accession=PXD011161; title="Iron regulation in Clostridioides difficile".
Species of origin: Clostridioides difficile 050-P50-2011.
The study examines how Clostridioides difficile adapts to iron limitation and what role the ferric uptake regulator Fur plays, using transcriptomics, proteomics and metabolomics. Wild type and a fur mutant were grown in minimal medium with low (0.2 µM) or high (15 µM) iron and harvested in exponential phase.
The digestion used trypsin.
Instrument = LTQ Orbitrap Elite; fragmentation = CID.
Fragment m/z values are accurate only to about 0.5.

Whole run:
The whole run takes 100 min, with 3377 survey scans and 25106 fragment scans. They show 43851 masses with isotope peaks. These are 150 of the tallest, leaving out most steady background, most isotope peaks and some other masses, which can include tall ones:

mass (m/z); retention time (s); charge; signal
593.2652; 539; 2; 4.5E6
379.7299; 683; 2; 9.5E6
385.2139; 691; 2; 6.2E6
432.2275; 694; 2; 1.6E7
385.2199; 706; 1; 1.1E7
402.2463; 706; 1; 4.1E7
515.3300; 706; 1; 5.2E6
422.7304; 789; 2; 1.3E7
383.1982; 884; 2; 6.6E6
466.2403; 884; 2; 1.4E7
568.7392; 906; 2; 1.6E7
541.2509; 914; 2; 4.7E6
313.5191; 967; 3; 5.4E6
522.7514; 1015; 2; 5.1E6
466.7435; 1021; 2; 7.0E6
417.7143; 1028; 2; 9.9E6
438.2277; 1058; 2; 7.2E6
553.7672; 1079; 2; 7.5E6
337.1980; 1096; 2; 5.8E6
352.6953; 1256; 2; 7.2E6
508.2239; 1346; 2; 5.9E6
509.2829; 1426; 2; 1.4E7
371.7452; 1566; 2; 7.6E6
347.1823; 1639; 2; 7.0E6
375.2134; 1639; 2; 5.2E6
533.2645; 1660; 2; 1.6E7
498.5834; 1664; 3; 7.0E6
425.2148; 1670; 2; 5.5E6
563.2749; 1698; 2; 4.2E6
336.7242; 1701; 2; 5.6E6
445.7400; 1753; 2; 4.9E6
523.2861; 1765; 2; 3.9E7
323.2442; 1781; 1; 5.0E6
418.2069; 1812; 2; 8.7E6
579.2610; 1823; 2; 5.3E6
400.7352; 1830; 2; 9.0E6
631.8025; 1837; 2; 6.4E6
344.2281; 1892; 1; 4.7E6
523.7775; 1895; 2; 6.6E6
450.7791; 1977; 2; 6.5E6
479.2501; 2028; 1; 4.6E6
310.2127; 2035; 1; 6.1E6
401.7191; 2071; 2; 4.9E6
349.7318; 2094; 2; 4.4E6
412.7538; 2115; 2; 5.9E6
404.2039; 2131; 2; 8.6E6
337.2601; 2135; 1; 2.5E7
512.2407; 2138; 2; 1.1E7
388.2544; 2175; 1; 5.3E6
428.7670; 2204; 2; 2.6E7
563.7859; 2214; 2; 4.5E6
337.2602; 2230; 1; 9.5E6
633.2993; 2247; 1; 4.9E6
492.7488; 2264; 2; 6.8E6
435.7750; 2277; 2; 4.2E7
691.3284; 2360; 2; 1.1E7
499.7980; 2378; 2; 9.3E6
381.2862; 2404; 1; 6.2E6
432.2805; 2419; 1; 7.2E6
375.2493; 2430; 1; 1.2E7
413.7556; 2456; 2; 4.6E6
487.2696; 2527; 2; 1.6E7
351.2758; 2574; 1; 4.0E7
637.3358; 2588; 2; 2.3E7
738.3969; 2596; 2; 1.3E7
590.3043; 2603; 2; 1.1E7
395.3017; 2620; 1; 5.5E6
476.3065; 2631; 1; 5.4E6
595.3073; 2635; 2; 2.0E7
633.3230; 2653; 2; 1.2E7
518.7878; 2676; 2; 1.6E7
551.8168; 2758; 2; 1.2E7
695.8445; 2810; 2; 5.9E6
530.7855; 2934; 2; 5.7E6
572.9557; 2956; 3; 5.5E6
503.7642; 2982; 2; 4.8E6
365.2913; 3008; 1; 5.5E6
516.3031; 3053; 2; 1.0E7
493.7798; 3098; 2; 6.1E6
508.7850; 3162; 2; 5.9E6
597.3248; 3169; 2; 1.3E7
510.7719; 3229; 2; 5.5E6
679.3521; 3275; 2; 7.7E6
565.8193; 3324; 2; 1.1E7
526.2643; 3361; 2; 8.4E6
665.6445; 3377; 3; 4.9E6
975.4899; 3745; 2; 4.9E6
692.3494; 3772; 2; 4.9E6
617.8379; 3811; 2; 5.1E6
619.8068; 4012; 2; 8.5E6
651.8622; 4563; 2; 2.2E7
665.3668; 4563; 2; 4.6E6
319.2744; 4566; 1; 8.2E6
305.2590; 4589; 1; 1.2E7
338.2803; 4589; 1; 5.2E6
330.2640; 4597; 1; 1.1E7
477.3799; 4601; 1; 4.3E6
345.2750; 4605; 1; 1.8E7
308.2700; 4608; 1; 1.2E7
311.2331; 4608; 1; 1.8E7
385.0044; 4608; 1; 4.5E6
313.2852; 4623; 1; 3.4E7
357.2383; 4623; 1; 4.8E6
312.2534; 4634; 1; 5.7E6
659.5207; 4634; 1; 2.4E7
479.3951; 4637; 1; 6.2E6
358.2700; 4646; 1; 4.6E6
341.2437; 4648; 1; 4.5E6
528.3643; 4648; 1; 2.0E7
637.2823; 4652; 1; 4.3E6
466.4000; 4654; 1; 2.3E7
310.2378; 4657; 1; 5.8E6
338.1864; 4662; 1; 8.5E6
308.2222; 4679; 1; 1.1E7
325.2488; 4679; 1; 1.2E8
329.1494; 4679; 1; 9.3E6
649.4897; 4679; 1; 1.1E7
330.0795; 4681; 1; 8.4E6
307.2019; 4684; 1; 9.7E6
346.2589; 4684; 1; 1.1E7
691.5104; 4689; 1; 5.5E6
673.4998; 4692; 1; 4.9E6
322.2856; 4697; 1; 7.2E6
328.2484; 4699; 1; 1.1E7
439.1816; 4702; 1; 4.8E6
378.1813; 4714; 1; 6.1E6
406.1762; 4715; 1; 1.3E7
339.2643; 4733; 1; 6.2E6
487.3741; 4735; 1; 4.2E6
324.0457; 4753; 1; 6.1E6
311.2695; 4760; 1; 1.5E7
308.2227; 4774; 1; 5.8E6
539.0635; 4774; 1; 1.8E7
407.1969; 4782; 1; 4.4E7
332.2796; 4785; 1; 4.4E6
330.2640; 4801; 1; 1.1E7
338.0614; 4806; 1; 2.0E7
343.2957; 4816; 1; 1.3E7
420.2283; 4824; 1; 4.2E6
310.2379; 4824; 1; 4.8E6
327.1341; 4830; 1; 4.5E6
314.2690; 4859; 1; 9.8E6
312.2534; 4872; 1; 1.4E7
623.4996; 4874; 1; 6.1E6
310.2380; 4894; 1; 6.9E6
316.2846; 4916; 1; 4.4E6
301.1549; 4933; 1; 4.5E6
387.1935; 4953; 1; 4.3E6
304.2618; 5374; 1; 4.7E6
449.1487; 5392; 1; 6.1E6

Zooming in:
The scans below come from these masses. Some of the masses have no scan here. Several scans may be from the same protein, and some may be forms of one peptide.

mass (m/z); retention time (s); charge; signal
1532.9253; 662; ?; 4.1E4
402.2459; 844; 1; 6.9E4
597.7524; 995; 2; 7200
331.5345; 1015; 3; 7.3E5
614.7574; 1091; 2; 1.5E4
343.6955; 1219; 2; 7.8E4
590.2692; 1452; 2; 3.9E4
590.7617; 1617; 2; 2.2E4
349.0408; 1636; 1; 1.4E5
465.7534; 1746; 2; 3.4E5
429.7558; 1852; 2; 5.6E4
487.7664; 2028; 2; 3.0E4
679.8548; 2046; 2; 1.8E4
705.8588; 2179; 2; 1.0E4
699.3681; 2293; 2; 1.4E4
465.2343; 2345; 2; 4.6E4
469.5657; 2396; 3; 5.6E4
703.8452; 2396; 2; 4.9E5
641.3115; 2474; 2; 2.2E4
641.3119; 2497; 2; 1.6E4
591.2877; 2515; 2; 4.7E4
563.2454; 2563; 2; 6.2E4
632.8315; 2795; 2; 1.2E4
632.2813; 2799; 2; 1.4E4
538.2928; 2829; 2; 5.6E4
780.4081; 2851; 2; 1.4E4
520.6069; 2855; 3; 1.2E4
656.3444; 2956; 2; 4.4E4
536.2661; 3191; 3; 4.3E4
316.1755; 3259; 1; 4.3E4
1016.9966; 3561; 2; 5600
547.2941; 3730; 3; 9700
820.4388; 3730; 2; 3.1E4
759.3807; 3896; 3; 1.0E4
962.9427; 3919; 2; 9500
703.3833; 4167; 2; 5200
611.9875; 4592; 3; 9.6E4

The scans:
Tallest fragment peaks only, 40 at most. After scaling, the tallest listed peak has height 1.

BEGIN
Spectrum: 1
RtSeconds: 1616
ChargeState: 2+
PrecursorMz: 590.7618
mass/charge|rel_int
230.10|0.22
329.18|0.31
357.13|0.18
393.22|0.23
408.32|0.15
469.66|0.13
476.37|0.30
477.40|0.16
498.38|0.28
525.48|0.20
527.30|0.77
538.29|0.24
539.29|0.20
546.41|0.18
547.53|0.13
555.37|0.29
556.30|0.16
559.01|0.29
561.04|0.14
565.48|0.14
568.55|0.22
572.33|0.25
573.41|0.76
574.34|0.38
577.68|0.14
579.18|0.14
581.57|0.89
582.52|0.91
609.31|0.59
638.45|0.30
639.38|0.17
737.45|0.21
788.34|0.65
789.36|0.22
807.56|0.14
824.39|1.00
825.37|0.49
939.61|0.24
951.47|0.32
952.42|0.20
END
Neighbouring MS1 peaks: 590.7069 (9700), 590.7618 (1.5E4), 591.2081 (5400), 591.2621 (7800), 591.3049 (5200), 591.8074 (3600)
Peak identities: {"408.32": "y3", "638.45": "y5", "737.45": "y6", "824.39": "y7", "469.66": "y8^2", "555.37": "y10^2", "357.13": "b4", "525.48": "b6-H2O", "581.57": "prec-H2O^2", "825.37": "y7 M+1"}
Candidate peptides: {"AN(deam)GISVDDNM(ox)K": 0.90}
Source protein: Permease (codB_1, A0A031WHY1)

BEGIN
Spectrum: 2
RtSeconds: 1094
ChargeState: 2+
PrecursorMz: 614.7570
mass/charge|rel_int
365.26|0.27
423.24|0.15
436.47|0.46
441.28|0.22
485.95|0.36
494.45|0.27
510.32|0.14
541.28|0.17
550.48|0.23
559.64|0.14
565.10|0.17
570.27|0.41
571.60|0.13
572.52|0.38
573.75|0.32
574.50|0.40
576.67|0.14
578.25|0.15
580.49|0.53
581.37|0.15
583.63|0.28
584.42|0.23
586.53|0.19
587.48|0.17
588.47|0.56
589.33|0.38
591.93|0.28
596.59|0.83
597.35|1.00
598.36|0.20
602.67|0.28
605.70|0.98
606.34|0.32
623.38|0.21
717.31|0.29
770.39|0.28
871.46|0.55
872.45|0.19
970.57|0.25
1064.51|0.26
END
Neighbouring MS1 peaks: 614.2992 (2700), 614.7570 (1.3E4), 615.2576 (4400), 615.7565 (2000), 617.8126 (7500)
Peak identities: {"365.26": "y3", "494.45": "y4", "623.38": "y5", "770.39": "y6", "871.46": "y7", "436.47": "y7^2", "970.57": "y8", "485.95": "y8^2", "550.48": "y9^2", "441.28": "b4-H2O", "717.31": "b6-H2O", "1064.51": "b9-H2O", "605.70": "prec-H2O^2", "872.45": "y7 M+1"}
Candidate peptides: {"EEVTM(ox)EEAM(ox)K": 0.99}
Source protein: Flagellar biosynthetic protein FliP (fliP, A0A031WBG8)

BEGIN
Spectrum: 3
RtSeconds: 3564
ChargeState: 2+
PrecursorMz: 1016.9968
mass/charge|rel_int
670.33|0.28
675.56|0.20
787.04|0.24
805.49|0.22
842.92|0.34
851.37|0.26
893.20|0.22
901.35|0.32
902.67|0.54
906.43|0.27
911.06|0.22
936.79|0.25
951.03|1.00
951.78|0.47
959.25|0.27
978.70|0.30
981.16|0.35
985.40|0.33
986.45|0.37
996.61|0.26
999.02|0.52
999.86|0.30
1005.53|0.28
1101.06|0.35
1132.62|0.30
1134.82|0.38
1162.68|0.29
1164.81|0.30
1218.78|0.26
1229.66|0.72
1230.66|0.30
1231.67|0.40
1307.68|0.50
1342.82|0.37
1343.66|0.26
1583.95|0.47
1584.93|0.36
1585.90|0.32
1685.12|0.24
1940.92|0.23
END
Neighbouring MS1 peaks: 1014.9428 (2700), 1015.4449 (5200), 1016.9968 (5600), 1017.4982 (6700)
Peak identities: no ion series assigned
Candidate peptides: unassigned

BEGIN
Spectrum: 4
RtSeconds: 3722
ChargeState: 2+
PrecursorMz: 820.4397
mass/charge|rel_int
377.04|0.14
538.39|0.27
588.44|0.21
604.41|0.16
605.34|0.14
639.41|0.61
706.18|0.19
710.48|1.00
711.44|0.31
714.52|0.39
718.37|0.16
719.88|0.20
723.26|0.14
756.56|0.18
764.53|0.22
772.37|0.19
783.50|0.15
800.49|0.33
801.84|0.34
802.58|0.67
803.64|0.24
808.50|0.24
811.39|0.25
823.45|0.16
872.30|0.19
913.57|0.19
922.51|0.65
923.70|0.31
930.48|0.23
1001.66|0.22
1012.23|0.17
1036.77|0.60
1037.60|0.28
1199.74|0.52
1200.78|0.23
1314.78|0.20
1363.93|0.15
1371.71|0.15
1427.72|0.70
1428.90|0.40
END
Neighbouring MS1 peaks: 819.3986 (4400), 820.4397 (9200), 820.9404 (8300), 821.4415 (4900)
Peak identities: {"538.39": "y4", "639.41": "y5", "710.48": "y6", "823.45": "y7", "922.51": "y8", "1036.77": "y9", "1199.74": "y10", "1427.72": "y13", "714.52": "y13^2", "604.41": "b6", "718.37": "b7", "930.48": "b9", "1001.66": "b10", "800.49": "b8-NH3", "913.57": "b9-NH3", "811.39": "prec-H2O^2", "711.44": "y6 M+1", "923.70": "y8 M+1", "1037.60": "y9 M+1", "1200.78": "y10 M+1", "1428.90": "y13 M+1"}
Candidate peptides: {"IVGGNYNVLATDIYK": 0.99}
Source protein: ABC-type transport system, iron-family permease (CD630_35260, Q181C5)

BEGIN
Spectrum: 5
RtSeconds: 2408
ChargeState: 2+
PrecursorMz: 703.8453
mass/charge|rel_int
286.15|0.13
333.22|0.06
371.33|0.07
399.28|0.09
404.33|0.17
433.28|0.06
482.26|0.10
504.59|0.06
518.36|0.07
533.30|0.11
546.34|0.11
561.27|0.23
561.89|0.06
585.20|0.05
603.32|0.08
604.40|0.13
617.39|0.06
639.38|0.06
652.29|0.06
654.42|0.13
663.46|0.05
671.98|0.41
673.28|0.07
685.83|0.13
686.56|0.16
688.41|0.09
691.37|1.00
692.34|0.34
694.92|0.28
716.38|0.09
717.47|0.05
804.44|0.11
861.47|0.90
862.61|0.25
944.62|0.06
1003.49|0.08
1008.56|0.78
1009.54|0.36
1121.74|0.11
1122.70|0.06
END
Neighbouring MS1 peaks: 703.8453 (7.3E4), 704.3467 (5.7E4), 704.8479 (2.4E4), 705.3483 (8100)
Peak identities: {"333.22": "y3", "404.33": "y4", "533.30": "y5", "604.40": "y6", "691.37": "y7", "804.44": "y8", "861.47": "y9", "1008.56": "y10", "1121.74": "y11", "561.27": "y11^2", "654.42": "y13^2", "286.15": "b3", "399.28": "b4", "546.34": "b5", "603.32": "b6", "716.38": "b7", "1003.49": "b10", "673.28": "y7-H2O", "585.20": "b6-H2O", "371.33": "a4", "518.36": "a5", "688.41": "a7", "694.92": "prec-H2O^2", "692.34": "y7 M+1", "717.47": "b7 M+1", "862.61": "y9 M+1", "1009.54": "y10 M+1", "1122.70": "y11 M+1"}
Candidate peptides: {"VGEIM(ox)GISAEAGEK": 0.99}
Source protein: Ion-translocating oxidoreductase complex subunit B (rnfB, Q18B01)

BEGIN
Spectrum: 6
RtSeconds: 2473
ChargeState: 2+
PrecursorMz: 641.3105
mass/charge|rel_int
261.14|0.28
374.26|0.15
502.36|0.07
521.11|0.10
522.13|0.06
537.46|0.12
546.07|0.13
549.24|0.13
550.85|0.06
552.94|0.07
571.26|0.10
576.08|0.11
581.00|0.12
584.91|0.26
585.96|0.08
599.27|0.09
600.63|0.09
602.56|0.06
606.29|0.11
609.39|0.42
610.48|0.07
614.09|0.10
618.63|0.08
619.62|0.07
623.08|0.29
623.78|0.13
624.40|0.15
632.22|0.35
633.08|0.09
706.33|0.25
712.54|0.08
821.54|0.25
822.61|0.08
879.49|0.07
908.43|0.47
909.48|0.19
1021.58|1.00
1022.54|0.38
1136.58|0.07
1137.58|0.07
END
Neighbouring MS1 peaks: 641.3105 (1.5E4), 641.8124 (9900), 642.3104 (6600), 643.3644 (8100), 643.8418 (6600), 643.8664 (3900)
Peak identities: {"706.33": "y6", "821.54": "y7", "908.43": "y8", "1021.58": "y9", "584.91": "y10^2", "502.36": "y9-H2O^2", "261.14": "y2 or b2", "374.26": "b3 or y3", "632.22": "prec-H2O^2", "822.61": "y7 M+1", "909.48": "y8 M+1", "1022.54": "y9 M+1"}
Candidate peptides: {"LM(ox)LSDANM(ox)LNK": 0.99}
Source protein: DMT family transporter (KRQ00_000444, A0A9P4D8E6)

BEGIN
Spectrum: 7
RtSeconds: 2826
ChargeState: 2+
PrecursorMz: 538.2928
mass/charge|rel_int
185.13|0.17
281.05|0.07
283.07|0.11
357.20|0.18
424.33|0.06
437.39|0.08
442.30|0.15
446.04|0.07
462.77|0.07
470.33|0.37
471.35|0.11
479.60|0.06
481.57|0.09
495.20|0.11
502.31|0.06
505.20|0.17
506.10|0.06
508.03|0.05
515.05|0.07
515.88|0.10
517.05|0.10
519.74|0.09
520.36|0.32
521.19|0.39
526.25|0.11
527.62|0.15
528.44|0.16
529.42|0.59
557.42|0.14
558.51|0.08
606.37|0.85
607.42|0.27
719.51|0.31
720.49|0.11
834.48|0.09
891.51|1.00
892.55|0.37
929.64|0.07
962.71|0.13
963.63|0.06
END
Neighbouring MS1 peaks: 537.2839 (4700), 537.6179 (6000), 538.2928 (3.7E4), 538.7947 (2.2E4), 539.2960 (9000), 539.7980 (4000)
Peak identities: {"606.37": "y5", "719.51": "y6", "834.48": "y7", "891.51": "y8", "962.71": "y9", "185.13": "b2", "357.20": "b4", "470.33": "b5", "929.64": "b9", "437.39": "y8-H2O^2", "442.30": "a5", "529.42": "prec-H2O^2", "471.35": "b5 M+1", "607.42": "y5 M+1", "720.49": "y6 M+1", "892.55": "y8 M+1", "963.63": "y9 M+1"}
Candidate peptides: {"LAGDLPSFQK": 0.99}
Source protein: DMT family transporter (KRQ00_000444, A0A9P4D8E6)

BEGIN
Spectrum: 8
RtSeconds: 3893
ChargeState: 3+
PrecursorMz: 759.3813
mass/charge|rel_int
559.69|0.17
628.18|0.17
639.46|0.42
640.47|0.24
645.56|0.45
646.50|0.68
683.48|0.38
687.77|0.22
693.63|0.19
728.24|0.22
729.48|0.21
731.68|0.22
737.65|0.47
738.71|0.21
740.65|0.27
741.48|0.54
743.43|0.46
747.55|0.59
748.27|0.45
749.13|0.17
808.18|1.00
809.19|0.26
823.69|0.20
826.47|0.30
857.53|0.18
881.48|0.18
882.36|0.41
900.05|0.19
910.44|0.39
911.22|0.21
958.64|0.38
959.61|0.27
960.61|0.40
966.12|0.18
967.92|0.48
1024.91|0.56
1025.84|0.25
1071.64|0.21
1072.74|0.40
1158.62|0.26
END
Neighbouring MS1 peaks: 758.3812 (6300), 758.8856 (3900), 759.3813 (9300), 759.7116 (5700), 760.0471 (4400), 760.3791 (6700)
Peak identities: {"1071.64": "y9", "1158.62": "y10", "693.63": "y12^2", "808.18": "y15^2", "881.48": "y16^2", "910.44": "y17^2", "967.92": "y18^2", "645.56": "y18^3", "1024.91": "y20^2", "683.48": "y20^3", "559.69": "b12^2"}
Candidate peptides: {"LDGGN(deam)GFTGANISPHYDSLLVK": 0.50, "LDGGNGFTGAN(deam)ISPHYDSLLVK": 0.30}
The fragments leave the site open.
Source protein: Pyruvate carboxylase (pycA, Q18CA4), if the peptide is right

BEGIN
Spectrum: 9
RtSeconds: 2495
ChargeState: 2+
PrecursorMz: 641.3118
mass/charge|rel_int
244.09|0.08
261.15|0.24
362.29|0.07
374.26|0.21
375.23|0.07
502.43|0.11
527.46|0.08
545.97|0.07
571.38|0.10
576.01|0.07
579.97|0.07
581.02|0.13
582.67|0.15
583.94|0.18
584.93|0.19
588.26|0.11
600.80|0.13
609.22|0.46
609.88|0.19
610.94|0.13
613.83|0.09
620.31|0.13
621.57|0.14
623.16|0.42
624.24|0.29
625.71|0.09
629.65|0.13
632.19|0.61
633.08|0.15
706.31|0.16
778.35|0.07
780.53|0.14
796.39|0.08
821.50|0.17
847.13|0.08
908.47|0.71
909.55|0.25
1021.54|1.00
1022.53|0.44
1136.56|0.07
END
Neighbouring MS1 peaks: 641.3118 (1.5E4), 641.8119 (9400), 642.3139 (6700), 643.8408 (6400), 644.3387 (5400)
The same precursor as scan 6 and at about the same time. The peaks in common include that scan's y6, y7, y8, y9 and y10^2.
Peak identities: {"706.31": "y6", "821.50": "y7", "908.47": "y8", "1021.54": "y9", "584.93": "y10^2", "502.43": "y9-H2O^2", "576.01": "y10-H2O^2", "261.15": "y2 or b2", "374.26": "b3 or y3", "632.19": "prec-H2O^2", "909.55": "y8 M+1", "1022.53": "y9 M+1"}
Candidate peptides: {"LM(ox)LSDANM(ox)LNK": 0.99}
Source protein: DMT family transporter (KRQ00_000444, A0A9P4D8E6)

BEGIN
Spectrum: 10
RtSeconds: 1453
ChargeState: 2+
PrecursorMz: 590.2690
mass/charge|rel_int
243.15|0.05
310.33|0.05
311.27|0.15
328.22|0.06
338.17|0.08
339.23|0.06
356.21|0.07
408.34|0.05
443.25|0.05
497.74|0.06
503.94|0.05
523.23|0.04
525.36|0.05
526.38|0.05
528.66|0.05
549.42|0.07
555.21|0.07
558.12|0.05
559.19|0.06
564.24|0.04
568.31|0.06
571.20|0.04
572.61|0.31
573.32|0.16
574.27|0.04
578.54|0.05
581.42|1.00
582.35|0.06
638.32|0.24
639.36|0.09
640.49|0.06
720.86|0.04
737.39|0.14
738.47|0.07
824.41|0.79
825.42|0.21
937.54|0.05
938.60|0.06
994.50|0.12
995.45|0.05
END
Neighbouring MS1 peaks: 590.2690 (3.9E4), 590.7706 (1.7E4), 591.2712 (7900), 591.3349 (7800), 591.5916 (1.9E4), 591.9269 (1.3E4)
Relative to scan 1, the neutral mass is about 0.99 Da lighter. Shared peaks include that scan's y3, y5, y6 and y7.
Peak identities: {"408.34": "y3", "523.23": "y4", "638.32": "y5", "737.39": "y6", "824.41": "y7", "937.54": "y8", "994.50": "y9", "497.74": "y9^2", "243.15": "b3", "356.21": "b4", "443.25": "b5", "338.17": "b4-H2O", "525.36": "b6-NH3", "328.22": "a4", "581.42": "prec-H2O^2", "738.47": "y6 M+1", "825.42": "y7 M+1", "995.45": "y9 M+1"}
Candidate peptides: {"ANGISVDDNM(ox)K": 0.99}
Source protein: Permease (codB_1, A0A031WHY1)

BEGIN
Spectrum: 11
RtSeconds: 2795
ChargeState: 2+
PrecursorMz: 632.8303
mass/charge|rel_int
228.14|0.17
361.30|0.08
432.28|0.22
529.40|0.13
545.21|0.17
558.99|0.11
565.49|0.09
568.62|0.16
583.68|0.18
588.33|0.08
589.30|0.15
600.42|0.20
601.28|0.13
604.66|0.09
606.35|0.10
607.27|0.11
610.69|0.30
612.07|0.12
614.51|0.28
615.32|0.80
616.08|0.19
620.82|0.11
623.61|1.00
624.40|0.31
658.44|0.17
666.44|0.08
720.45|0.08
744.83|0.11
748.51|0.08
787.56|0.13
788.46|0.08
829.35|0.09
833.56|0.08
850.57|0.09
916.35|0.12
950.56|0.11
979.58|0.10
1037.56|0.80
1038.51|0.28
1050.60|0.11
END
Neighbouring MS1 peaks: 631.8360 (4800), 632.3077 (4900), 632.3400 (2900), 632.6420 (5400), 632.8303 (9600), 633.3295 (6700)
Peak identities: {"432.28": "y3", "545.21": "y4", "658.44": "y5", "787.56": "y6", "950.56": "y7", "1037.56": "y8", "228.14": "b2", "607.27": "b5", "720.45": "b6", "833.56": "b7", "589.30": "b5-H2O", "623.61": "prec-H2O^2", "788.46": "y6 M+1", "1038.51": "y8 M+1"}
Candidate peptides: {"VQSYEILEQR": 0.99}
Source protein: GntP family permease (KRQ00_001230, A0A9P3WSG8)

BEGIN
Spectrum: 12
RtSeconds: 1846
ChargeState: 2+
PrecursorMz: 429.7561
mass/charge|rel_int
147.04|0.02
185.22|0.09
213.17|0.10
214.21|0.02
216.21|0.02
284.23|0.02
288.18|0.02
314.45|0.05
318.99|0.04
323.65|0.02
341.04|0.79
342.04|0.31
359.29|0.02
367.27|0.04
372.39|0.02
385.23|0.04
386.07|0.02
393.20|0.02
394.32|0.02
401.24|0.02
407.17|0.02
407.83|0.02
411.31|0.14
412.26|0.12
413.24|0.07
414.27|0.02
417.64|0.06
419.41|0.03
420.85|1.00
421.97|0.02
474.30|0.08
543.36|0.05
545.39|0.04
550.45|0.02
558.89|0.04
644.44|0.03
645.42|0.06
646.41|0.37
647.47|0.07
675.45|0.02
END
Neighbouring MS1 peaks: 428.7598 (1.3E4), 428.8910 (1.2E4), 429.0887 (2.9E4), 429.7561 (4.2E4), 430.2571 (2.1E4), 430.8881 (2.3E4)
Peak identities: {"474.30": "y4", "545.39": "y5", "646.41": "y6", "213.17": "b2", "385.23": "b4", "367.27": "b4-H2O", "185.22": "a2", "543.36": "a6", "420.85": "prec-H2O^2", "647.47": "y6 M+1"}
Candidate peptides: {"VLTAGEIR": 0.99}
Source protein: Membrane protein (SAMEA1402366_02591, A0AB74R5G5)

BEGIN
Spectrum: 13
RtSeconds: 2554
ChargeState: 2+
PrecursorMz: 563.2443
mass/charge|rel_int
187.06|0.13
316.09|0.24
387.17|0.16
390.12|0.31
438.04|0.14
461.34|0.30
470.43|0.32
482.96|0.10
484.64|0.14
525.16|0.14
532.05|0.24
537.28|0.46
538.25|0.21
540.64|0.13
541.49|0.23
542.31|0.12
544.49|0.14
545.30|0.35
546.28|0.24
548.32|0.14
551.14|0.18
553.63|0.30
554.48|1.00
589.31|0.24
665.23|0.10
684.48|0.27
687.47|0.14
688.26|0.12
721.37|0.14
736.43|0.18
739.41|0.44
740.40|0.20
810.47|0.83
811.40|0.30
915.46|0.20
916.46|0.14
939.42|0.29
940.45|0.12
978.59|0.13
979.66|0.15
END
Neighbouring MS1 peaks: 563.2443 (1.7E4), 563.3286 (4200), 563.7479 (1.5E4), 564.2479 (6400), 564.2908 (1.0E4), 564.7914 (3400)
Peak identities: {"665.23": "y5", "736.43": "y6", "978.59": "y8", "390.12": "b3", "461.34": "b4", "721.37": "b6", "979.66": "b8", "554.48": "prec-H2O^2"}
Candidate peptides: {"M(ox)ELAEMEEK": 0.98}
Source protein: Peptide chain release factor 1 (prfA, Q180Y2)

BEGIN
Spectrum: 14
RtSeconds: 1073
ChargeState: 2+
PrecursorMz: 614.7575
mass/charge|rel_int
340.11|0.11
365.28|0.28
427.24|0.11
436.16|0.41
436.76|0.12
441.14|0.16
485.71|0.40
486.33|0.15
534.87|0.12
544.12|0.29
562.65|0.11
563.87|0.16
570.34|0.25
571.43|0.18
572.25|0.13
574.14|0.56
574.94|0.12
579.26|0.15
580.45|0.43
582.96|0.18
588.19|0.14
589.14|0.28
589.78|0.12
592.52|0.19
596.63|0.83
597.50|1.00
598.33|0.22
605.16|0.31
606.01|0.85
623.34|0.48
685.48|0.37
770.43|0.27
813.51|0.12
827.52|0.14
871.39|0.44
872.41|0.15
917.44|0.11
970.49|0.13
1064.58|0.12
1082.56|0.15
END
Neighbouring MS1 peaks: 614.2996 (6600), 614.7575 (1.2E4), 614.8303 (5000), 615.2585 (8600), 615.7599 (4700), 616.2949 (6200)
Same precursor as scan 2 and at about the same time. Shared peaks include scan 2's y3, y5, y6, y7, y7^2, y8 and y8^2.
Peak identities: {"365.28": "y3", "623.34": "y5", "770.43": "y6", "871.39": "y7", "436.16": "y7^2", "970.49": "y8", "485.71": "y8^2", "1082.56": "b9", "917.44": "b8-H2O", "606.01": "prec-H2O^2", "872.41": "y7 M+1"}
Candidate peptides: {"EEVTM(ox)EEAM(ox)K": 0.99}
Source protein: Flagellar biosynthetic protein FliP (fliP, A0A031WBG8)

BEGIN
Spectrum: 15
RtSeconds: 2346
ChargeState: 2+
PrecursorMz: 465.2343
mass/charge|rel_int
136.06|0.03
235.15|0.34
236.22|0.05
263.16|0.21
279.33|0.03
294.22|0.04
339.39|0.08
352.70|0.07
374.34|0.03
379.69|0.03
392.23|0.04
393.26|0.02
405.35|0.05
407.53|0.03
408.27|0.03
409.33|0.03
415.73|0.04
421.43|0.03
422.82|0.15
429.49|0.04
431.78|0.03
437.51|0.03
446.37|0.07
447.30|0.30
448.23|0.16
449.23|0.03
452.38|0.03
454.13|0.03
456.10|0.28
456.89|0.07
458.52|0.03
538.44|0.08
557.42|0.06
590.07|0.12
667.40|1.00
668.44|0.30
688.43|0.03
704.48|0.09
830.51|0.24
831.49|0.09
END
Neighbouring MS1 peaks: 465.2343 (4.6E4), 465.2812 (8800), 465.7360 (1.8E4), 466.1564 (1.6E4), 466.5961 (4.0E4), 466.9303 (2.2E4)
Peak identities: {"538.44": "y4", "667.40": "y5", "830.51": "y6", "415.73": "y6^2", "263.16": "b2", "392.23": "b3", "405.35": "y3-H2O", "374.34": "b3-H2O", "235.15": "a2", "456.10": "prec-H2O^2", "136.06": "immonium Y", "668.44": "y5 M+1", "831.49": "y6 M+1"}
Candidate peptides: {"VYEDYIK": 0.95}
Source protein: Pyruvate carboxylase (pycA, Q18CA4)

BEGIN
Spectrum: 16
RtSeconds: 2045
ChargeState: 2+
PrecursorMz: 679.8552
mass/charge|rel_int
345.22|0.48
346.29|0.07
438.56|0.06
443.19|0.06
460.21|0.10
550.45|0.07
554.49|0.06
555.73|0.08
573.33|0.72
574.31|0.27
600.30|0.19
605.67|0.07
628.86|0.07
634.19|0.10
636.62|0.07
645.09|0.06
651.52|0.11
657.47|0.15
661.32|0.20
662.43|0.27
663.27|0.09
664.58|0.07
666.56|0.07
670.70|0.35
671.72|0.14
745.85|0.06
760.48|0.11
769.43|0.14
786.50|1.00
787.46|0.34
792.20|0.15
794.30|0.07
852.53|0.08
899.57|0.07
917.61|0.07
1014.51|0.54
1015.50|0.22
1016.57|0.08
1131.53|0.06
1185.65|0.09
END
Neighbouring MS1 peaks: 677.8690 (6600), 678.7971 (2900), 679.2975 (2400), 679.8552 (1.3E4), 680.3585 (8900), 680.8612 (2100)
Peak identities: no ion series assigned
Candidate peptides: not identified

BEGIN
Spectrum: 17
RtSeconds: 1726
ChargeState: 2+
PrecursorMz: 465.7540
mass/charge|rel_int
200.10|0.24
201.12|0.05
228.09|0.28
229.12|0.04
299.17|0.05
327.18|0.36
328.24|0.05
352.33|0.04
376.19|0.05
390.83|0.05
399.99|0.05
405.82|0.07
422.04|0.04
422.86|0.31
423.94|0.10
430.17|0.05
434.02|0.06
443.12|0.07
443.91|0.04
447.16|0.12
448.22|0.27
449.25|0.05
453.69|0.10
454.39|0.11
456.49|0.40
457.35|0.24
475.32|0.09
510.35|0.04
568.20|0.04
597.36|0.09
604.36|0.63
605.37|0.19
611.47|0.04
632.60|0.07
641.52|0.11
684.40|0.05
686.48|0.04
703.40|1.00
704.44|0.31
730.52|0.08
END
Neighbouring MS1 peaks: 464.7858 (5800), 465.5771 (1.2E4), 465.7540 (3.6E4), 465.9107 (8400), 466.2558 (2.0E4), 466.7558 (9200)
Peak identities: {"376.19": "y3", "475.32": "y4", "604.36": "y5", "703.40": "y6", "352.33": "y6^2", "228.09": "b2", "327.18": "b3", "686.48": "y6-NH3", "200.10": "a2", "299.17": "a3", "456.49": "prec-H2O^2", "605.37": "y5 M+1", "704.44": "y6 M+1"}
Candidate peptides: {"NLVEVNSR": 0.98}
Source protein: Small ribosomal subunit protein uS4 (rpsD, Q18CI6)

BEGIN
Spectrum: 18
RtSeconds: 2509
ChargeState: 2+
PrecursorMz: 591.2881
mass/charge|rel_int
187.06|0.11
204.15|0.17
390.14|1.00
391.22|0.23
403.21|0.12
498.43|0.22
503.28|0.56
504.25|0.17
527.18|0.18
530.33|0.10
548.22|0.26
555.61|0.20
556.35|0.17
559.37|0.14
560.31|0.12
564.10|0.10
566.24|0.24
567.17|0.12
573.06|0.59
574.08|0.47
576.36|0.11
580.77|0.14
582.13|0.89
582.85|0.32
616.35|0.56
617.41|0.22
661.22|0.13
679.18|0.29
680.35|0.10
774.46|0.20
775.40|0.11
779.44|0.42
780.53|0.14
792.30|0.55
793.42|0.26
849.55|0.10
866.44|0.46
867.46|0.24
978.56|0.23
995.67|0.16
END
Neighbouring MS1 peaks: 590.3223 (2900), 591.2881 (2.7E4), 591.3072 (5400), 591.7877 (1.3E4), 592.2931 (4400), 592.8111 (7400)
Peak identities: {"204.15": "y2", "390.14": "y4", "503.28": "y5", "616.35": "y6", "779.44": "y7", "866.44": "y8", "498.43": "y9^2", "187.06": "b2", "403.21": "b4", "566.24": "b5", "679.18": "b6", "792.30": "b7", "548.22": "b5-H2O", "661.22": "b6-H2O", "774.46": "b7-H2O", "978.56": "b9 or y9-NH3", "582.13": "prec-H2O^2", "391.22": "y4 M+1", "504.25": "y5 M+1", "567.17": "b5 M+1", "617.41": "y6 M+1", "680.35": "b6 M+1", "775.40": "b7-H2O M+1", "780.53": "y7 M+1", "793.42": "b7 M+1", "867.46": "y8 M+1"}
Candidate peptides: {"ADESYLIGEGK": 0.99}
Source protein: Pyruvate carboxylase (pycA, Q18CA4)

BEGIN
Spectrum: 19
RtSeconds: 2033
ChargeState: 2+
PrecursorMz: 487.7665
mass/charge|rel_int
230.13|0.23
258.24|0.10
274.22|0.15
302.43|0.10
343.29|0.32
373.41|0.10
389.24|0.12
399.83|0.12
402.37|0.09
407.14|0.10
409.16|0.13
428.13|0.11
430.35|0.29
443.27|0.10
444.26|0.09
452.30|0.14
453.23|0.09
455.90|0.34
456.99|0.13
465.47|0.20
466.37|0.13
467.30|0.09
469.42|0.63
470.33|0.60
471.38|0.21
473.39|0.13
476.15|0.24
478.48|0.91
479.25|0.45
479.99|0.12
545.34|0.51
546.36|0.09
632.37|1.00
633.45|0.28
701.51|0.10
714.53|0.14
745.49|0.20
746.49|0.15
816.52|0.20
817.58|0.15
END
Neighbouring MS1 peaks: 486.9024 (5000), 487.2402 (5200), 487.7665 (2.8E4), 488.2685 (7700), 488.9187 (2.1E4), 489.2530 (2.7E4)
Peak identities: {"274.22": "y2", "389.24": "y3", "545.34": "y5", "632.37": "y6", "745.49": "y7", "373.41": "y7^2", "816.52": "y8", "230.13": "b3", "343.29": "b4", "430.35": "b5", "701.51": "b8", "478.48": "prec-H2O^2", "546.36": "y5 M+1", "633.45": "y6 M+1"}
Candidate peptides: {"SAALSGVDVR": 0.99}
Source protein: Cardiolipin synthase (cls_2, A0AAX3H4M6)

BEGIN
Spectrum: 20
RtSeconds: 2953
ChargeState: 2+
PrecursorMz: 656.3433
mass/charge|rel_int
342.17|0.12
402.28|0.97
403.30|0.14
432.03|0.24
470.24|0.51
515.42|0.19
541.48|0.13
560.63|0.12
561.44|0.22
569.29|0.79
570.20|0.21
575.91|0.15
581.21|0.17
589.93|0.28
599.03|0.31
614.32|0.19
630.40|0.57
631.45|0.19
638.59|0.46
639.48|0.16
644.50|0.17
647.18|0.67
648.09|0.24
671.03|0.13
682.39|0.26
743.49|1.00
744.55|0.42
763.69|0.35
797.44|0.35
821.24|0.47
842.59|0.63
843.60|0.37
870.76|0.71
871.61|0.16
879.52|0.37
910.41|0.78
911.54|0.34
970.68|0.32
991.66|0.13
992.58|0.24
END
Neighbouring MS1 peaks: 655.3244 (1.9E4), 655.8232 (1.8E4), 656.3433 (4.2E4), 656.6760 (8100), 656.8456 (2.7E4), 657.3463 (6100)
Peak identities: {"402.28": "y4", "515.42": "y5", "630.40": "y6", "743.49": "y7", "842.59": "y8", "970.68": "y9", "599.03": "y11^2", "342.17": "b3", "470.24": "b4", "569.29": "b5", "682.39": "b6", "797.44": "b7", "910.41": "b8", "589.93": "y11-H2O^2", "647.18": "prec-H2O^2", "403.30": "y4 M+1", "570.20": "b5 M+1", "631.45": "y6 M+1", "744.55": "y7 M+1", "843.60": "y8 M+1", "911.54": "b8 M+1"}
Candidate peptides: {"DPEQVIDIPASK": 0.99}
Source protein: DNA-binding protein HU (hbs, A0A031WHB1)

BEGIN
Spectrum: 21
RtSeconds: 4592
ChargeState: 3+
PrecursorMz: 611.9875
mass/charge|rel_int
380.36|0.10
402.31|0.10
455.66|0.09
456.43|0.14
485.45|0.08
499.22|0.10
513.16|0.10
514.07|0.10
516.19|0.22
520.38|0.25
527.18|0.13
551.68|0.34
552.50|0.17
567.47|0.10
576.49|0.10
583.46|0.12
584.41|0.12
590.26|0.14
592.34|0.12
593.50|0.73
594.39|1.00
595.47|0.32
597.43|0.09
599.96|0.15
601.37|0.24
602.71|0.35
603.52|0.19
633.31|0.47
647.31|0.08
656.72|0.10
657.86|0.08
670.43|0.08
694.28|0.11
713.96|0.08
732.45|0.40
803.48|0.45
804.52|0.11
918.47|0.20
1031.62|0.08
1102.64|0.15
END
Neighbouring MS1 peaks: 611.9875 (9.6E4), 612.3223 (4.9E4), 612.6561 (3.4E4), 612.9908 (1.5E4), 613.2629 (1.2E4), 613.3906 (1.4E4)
Peak identities: {"520.38": "y4", "633.31": "y5", "732.45": "y6", "803.48": "y7", "402.31": "y7^2", "594.39": "y11^2", "694.28": "y13^2", "647.31": "b6", "918.47": "b9", "1031.62": "b10", "1102.64": "b11", "551.68": "b11^2", "601.37": "b12^2", "592.34": "b12-H2O^2", "804.52": "y7 M+1"}
Candidate peptides: {"FDAISIVDGIAVIDEEK": 0.90}
Source protein: Ion-translocating oxidoreductase complex subunit B (rnfB, Q18B01)

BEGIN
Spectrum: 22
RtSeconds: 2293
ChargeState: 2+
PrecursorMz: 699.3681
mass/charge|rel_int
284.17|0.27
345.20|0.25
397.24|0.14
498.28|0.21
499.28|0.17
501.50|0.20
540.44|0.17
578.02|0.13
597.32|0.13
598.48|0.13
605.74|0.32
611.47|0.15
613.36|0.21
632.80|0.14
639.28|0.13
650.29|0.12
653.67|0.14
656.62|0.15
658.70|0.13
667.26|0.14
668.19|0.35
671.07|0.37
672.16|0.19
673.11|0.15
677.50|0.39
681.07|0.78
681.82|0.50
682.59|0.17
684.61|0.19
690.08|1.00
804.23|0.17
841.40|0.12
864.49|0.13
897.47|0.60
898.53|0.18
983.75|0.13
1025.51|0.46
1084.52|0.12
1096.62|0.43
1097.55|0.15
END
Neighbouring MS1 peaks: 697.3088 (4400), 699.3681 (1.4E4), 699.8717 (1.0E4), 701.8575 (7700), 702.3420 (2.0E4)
Peak identities: {"397.24": "y3", "498.28": "y4", "611.47": "y5", "897.47": "y8", "1025.51": "y9", "1096.62": "y10", "605.74": "y11^2", "284.17": "b3-H2O", "345.20": "a4", "690.08": "prec-H2O^2", "898.53": "y8 M+1", "1097.55": "y10 M+1"}
Candidate peptides: {"STLAQGQTLTSYK": 0.99}
Source protein: Mannosyl-glycoprotein endo-beta-N-acetylglucosamidase (acd, A0AB74R0B2)

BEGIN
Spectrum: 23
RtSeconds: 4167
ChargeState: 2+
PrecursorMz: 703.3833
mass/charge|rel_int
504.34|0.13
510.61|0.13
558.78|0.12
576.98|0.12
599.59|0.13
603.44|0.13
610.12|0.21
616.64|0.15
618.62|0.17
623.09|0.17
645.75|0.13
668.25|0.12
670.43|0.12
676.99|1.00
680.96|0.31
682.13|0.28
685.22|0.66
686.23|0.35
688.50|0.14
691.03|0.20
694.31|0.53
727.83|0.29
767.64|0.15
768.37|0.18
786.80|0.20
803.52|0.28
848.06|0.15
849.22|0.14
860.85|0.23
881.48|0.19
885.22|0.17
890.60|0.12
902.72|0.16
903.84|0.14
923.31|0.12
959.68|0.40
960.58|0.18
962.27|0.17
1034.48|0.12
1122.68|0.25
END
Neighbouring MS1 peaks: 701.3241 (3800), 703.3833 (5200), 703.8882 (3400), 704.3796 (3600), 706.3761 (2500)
Peak identities: {"688.50": "y6", "803.52": "y7", "959.68": "y9", "1122.68": "y10", "618.62": "y11^2", "603.44": "b6", "504.34": "y4 or b5", "902.72": "y8 or b9", "694.31": "prec-H2O^2", "960.58": "y9 M+1"}
Candidate peptides: {"VALYGVDALIEDK": 0.99}
Source protein: Formate acetyltransferase (plfB, Q189V5)

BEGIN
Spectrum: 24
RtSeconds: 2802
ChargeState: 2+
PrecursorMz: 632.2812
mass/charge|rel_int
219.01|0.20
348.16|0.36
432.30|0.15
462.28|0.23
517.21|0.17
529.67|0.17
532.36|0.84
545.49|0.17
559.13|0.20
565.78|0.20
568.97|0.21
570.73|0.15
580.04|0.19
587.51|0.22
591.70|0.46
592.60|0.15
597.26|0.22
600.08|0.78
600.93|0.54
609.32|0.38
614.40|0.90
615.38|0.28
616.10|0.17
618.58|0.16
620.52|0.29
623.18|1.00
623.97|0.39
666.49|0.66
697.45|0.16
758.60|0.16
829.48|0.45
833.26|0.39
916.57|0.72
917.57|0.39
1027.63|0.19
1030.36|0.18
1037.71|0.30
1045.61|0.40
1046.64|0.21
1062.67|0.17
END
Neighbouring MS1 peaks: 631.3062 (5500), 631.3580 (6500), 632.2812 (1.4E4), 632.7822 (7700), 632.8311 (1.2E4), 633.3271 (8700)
Peak identities: {"462.28": "y4", "609.32": "y5", "666.49": "y6", "829.48": "y7", "916.57": "y8", "1045.61": "y9", "559.13": "y10^2", "219.01": "b2", "348.16": "b3", "1030.36": "b9", "623.18": "prec-H2O^2", "917.57": "y8 M+1", "1046.64": "y9 M+1"}
Candidate peptides: {"M(ox)AESYGFDISK": 0.99}
Source protein: Formate acetyltransferase (plfB, Q189V5)

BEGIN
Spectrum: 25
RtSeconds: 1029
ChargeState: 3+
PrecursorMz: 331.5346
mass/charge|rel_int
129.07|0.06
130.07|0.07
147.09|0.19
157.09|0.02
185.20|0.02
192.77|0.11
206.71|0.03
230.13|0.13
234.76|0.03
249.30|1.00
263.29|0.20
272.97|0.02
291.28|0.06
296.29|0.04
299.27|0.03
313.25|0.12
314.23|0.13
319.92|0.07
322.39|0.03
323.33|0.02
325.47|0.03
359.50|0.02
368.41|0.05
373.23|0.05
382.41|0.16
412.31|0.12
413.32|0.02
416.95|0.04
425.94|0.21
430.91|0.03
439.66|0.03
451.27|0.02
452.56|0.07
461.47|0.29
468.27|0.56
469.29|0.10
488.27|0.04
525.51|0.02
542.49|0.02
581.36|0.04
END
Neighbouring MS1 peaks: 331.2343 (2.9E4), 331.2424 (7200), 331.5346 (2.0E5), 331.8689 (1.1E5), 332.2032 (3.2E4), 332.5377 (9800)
Peak identities: no ion series assigned
Candidate peptides: no confident match

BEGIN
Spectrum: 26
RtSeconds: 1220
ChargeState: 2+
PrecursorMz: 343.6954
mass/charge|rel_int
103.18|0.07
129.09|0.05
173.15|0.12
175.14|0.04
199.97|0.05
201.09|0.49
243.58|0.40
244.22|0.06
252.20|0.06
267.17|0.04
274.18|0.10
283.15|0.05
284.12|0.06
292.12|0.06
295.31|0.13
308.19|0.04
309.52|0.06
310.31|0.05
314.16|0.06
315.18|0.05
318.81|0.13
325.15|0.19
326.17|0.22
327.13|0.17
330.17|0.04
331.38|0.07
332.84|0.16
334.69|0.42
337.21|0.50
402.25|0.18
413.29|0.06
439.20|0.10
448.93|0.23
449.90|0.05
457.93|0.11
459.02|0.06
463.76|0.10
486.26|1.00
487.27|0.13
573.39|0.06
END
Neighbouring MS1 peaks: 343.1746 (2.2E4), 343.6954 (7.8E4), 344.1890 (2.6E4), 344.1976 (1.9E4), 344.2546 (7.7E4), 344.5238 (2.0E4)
Peak identities: no ion series assigned
Candidate peptides: unidentified

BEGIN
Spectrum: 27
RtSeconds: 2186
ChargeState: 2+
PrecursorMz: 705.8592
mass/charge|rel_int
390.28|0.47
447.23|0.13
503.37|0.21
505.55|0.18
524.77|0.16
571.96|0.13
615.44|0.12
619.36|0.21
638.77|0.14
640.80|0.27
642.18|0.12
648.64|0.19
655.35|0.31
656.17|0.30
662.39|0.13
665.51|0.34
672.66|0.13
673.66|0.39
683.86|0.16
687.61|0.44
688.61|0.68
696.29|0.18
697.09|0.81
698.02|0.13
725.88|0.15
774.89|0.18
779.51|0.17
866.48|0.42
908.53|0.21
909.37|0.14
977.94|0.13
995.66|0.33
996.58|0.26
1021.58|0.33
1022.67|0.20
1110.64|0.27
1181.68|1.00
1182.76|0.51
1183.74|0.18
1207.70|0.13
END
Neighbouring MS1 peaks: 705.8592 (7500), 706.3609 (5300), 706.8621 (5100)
Against scan 18, the neutral mass is about 229.14 Da heavier. Shared peaks include that scan's y4, y5, y7 and y8. Moved by the same mass: that scan's b6 to 908.53 (b8 here), b7 to 1021.58 (b9 here).
Peak identities: {"390.28": "y4", "503.37": "y5", "779.51": "y7", "866.48": "y8", "995.66": "y9", "1110.64": "y10", "1181.68": "y11", "655.35": "y12^2", "908.53": "b8", "1021.58": "b9", "1207.70": "b11", "615.44": "b6-NH3", "697.09": "prec-H2O^2", "909.37": "b8 M+1", "996.58": "y9 M+1", "1022.67": "b9 M+1", "1182.76": "y11 M+1"}
Candidate peptides: {"TKADESYLIGEGK": 0.99}
Source protein: Pyruvate carboxylase (pycA, Q18CA4)

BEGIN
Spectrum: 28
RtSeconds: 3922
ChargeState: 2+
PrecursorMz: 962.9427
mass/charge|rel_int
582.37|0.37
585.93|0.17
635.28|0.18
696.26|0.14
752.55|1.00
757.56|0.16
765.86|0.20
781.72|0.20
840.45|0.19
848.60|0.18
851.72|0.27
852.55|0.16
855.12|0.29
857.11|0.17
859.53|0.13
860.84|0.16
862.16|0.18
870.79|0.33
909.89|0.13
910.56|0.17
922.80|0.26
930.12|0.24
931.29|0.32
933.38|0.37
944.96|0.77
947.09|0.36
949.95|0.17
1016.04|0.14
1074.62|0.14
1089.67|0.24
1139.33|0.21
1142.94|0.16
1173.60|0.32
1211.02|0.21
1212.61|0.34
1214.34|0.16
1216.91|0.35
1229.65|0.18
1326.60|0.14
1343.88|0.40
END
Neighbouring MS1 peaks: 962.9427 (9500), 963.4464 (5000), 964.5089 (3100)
Peak identities: {"582.37": "y5", "752.55": "y7", "851.72": "y8", "1229.65": "y12", "870.79": "y16^2", "696.26": "b6", "840.45": "b8", "1074.62": "b10", "1173.60": "b11", "1212.61": "b12-H2O", "1326.60": "b13-NH3", "852.55": "y8 M+1"}
Candidate peptides: {"NAFM(ox)DTSGSFVGISNFSK": 0.90}
Source protein: ABC-type transport system, iron-family permease (CD630_35260, Q181C5)

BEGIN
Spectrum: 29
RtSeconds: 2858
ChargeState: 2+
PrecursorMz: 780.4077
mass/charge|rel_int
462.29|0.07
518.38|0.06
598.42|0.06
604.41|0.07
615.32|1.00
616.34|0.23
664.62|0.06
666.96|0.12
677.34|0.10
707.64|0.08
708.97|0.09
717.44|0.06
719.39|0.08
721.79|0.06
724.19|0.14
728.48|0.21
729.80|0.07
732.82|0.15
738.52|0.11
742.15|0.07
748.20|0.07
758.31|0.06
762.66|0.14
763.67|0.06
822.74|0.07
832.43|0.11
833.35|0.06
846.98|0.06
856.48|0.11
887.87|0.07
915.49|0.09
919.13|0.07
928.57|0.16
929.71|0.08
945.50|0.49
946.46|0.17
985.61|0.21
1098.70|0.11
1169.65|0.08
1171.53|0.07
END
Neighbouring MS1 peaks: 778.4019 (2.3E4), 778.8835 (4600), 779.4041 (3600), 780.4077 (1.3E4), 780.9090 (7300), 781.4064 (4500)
Peak identities: {"518.38": "y4", "615.32": "y5", "728.48": "y6", "856.48": "y7", "985.61": "y8", "1098.70": "y9", "1169.65": "y10", "666.96": "y11^2", "724.19": "y12^2", "462.29": "b4", "832.43": "b7", "945.50": "b8", "1171.53": "b10", "598.42": "y5-NH3", "928.57": "b8-NH3", "616.34": "y5 M+1", "833.35": "b7 M+1", "929.71": "b8-NH3 M+1", "946.46": "b8 M+1"}
Candidate peptides: {"INYALEQIPENQK": 0.99}
Source protein: Permease (codB_1, A0A031WHY1)

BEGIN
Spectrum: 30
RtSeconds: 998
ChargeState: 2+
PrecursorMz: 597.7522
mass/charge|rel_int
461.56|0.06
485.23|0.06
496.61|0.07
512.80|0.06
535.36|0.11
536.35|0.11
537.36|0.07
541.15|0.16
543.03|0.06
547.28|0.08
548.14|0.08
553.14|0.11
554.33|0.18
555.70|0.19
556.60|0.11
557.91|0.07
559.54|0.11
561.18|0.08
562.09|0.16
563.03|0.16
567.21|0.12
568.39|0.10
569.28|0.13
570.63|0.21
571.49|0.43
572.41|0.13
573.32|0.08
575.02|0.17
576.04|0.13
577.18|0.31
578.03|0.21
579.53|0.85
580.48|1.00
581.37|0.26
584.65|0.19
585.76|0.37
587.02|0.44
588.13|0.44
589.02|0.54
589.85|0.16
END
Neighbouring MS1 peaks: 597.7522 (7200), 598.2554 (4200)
Peak identities: no ion series assigned
Candidate peptides: no peptide assigned

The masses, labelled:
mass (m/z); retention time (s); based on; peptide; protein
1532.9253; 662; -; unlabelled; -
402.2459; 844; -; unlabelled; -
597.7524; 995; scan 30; unlabelled; -
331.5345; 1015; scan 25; unlabelled; -
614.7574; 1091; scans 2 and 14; EEVTM(ox)EEAM(ox)K; fliP
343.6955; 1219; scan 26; unlabelled; -
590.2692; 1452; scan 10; ANGISVDDNM(ox)K; Permease (A0A031WHY1)
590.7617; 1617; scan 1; AN(deam)GISVDDNM(ox)K; Permease (A0A031WHY1)
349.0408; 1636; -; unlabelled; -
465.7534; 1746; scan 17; NLVEVNSR; rpsD
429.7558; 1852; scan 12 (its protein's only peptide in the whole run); VLTAGEIR; Membrane protein (A0AB74R5G5) (rests on one peptide)
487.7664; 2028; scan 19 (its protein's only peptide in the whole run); SAALSGVDVR; Cardiolipin synthase (A0AAX3H4M6) (rests on one peptide)
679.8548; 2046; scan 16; unlabelled; -
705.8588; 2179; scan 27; TKADESYLIGEGK; pycA
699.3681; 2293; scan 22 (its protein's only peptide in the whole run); STLAQGQTLTSYK; acd (rests on one peptide)
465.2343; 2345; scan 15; VYEDYIK; pycA
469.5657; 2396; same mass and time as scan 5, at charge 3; VGEIM(ox)GISAEAGEK; rnfB
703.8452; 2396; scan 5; VGEIM(ox)GISAEAGEK; rnfB
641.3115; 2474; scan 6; LM(ox)LSDANM(ox)LNK; DMT family transporter (A0A9P4D8E6)
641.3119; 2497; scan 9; LM(ox)LSDANM(ox)LNK; DMT family transporter (A0A9P4D8E6)
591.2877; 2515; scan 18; ADESYLIGEGK; pycA
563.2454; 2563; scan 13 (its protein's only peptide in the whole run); M(ox)ELAEMEEK; prfA (rests on one peptide)
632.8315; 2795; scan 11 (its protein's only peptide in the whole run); VQSYEILEQR; GntP family permease (A0A9P3WSG8) (rests on one peptide)
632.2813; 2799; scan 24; M(ox)AESYGFDISK; plfB
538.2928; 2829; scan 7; LAGDLPSFQK; DMT family transporter (A0A9P4D8E6)
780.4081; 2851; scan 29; INYALEQIPENQK; Permease (A0A031WHY1)
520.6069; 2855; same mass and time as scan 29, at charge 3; INYALEQIPENQK; Permease (A0A031WHY1)
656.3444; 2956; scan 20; DPEQVIDIPASK; hbs
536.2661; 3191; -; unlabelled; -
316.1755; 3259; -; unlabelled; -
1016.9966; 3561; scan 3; unlabelled; -
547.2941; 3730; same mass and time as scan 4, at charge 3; IVGGNYNVLATDIYK; ABC-type transport system, iron-family permease (Q181C5)
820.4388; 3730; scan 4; IVGGNYNVLATDIYK; ABC-type transport system, iron-family permease (Q181C5)
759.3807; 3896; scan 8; LDGGN(deam)GFTGANISPHYDSLLVK (uncertain); pycA, if the peptide is right
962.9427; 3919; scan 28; NAFM(ox)DTSGSFVGISNFSK; ABC-type transport system, iron-family permease (Q181C5)
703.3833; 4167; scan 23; VALYGVDALIEDK; plfB
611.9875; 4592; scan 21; FDAISIVDGIAVIDEEK; rnfB

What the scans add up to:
- Scans 1, 10 and 29: 2 peptides of Permease (codB_1, A0A031WHY1). These scans cover residues 6-18 and 182-192 of its 429 residues.
- Scans 4 and 28: 2 peptides of ABC-type transport system, iron-family permease (CD630_35260, Q181C5). These scans cover residues 41-58 and 223-237 of its 562 residues.
- Scans 5 and 21: 2 peptides of Ion-translocating oxidoreductase complex subunit B (rnfB, Q18B01). These scans cover residues 86-99 and 154-170 of its 325 residues.
- Scans 6, 7 and 9: 2 peptides of DMT family transporter (KRQ00_000444, A0A9P4D8E6). These scans cover residues 32-41 and 95-105 of its 296 residues.
- Scans 15, 18 and 27: 3 peptides of Pyruvate carboxylase (pycA, Q18CA4). These scans cover residues 46-58 and 981-987 of its 1143 residues. Scan 8 may belong here too.
- Scans 23 and 24: 2 peptides of Formate acetyltransferase (plfB, Q189V5). These scans cover residues 177-189 and 225-235 of its 743 residues.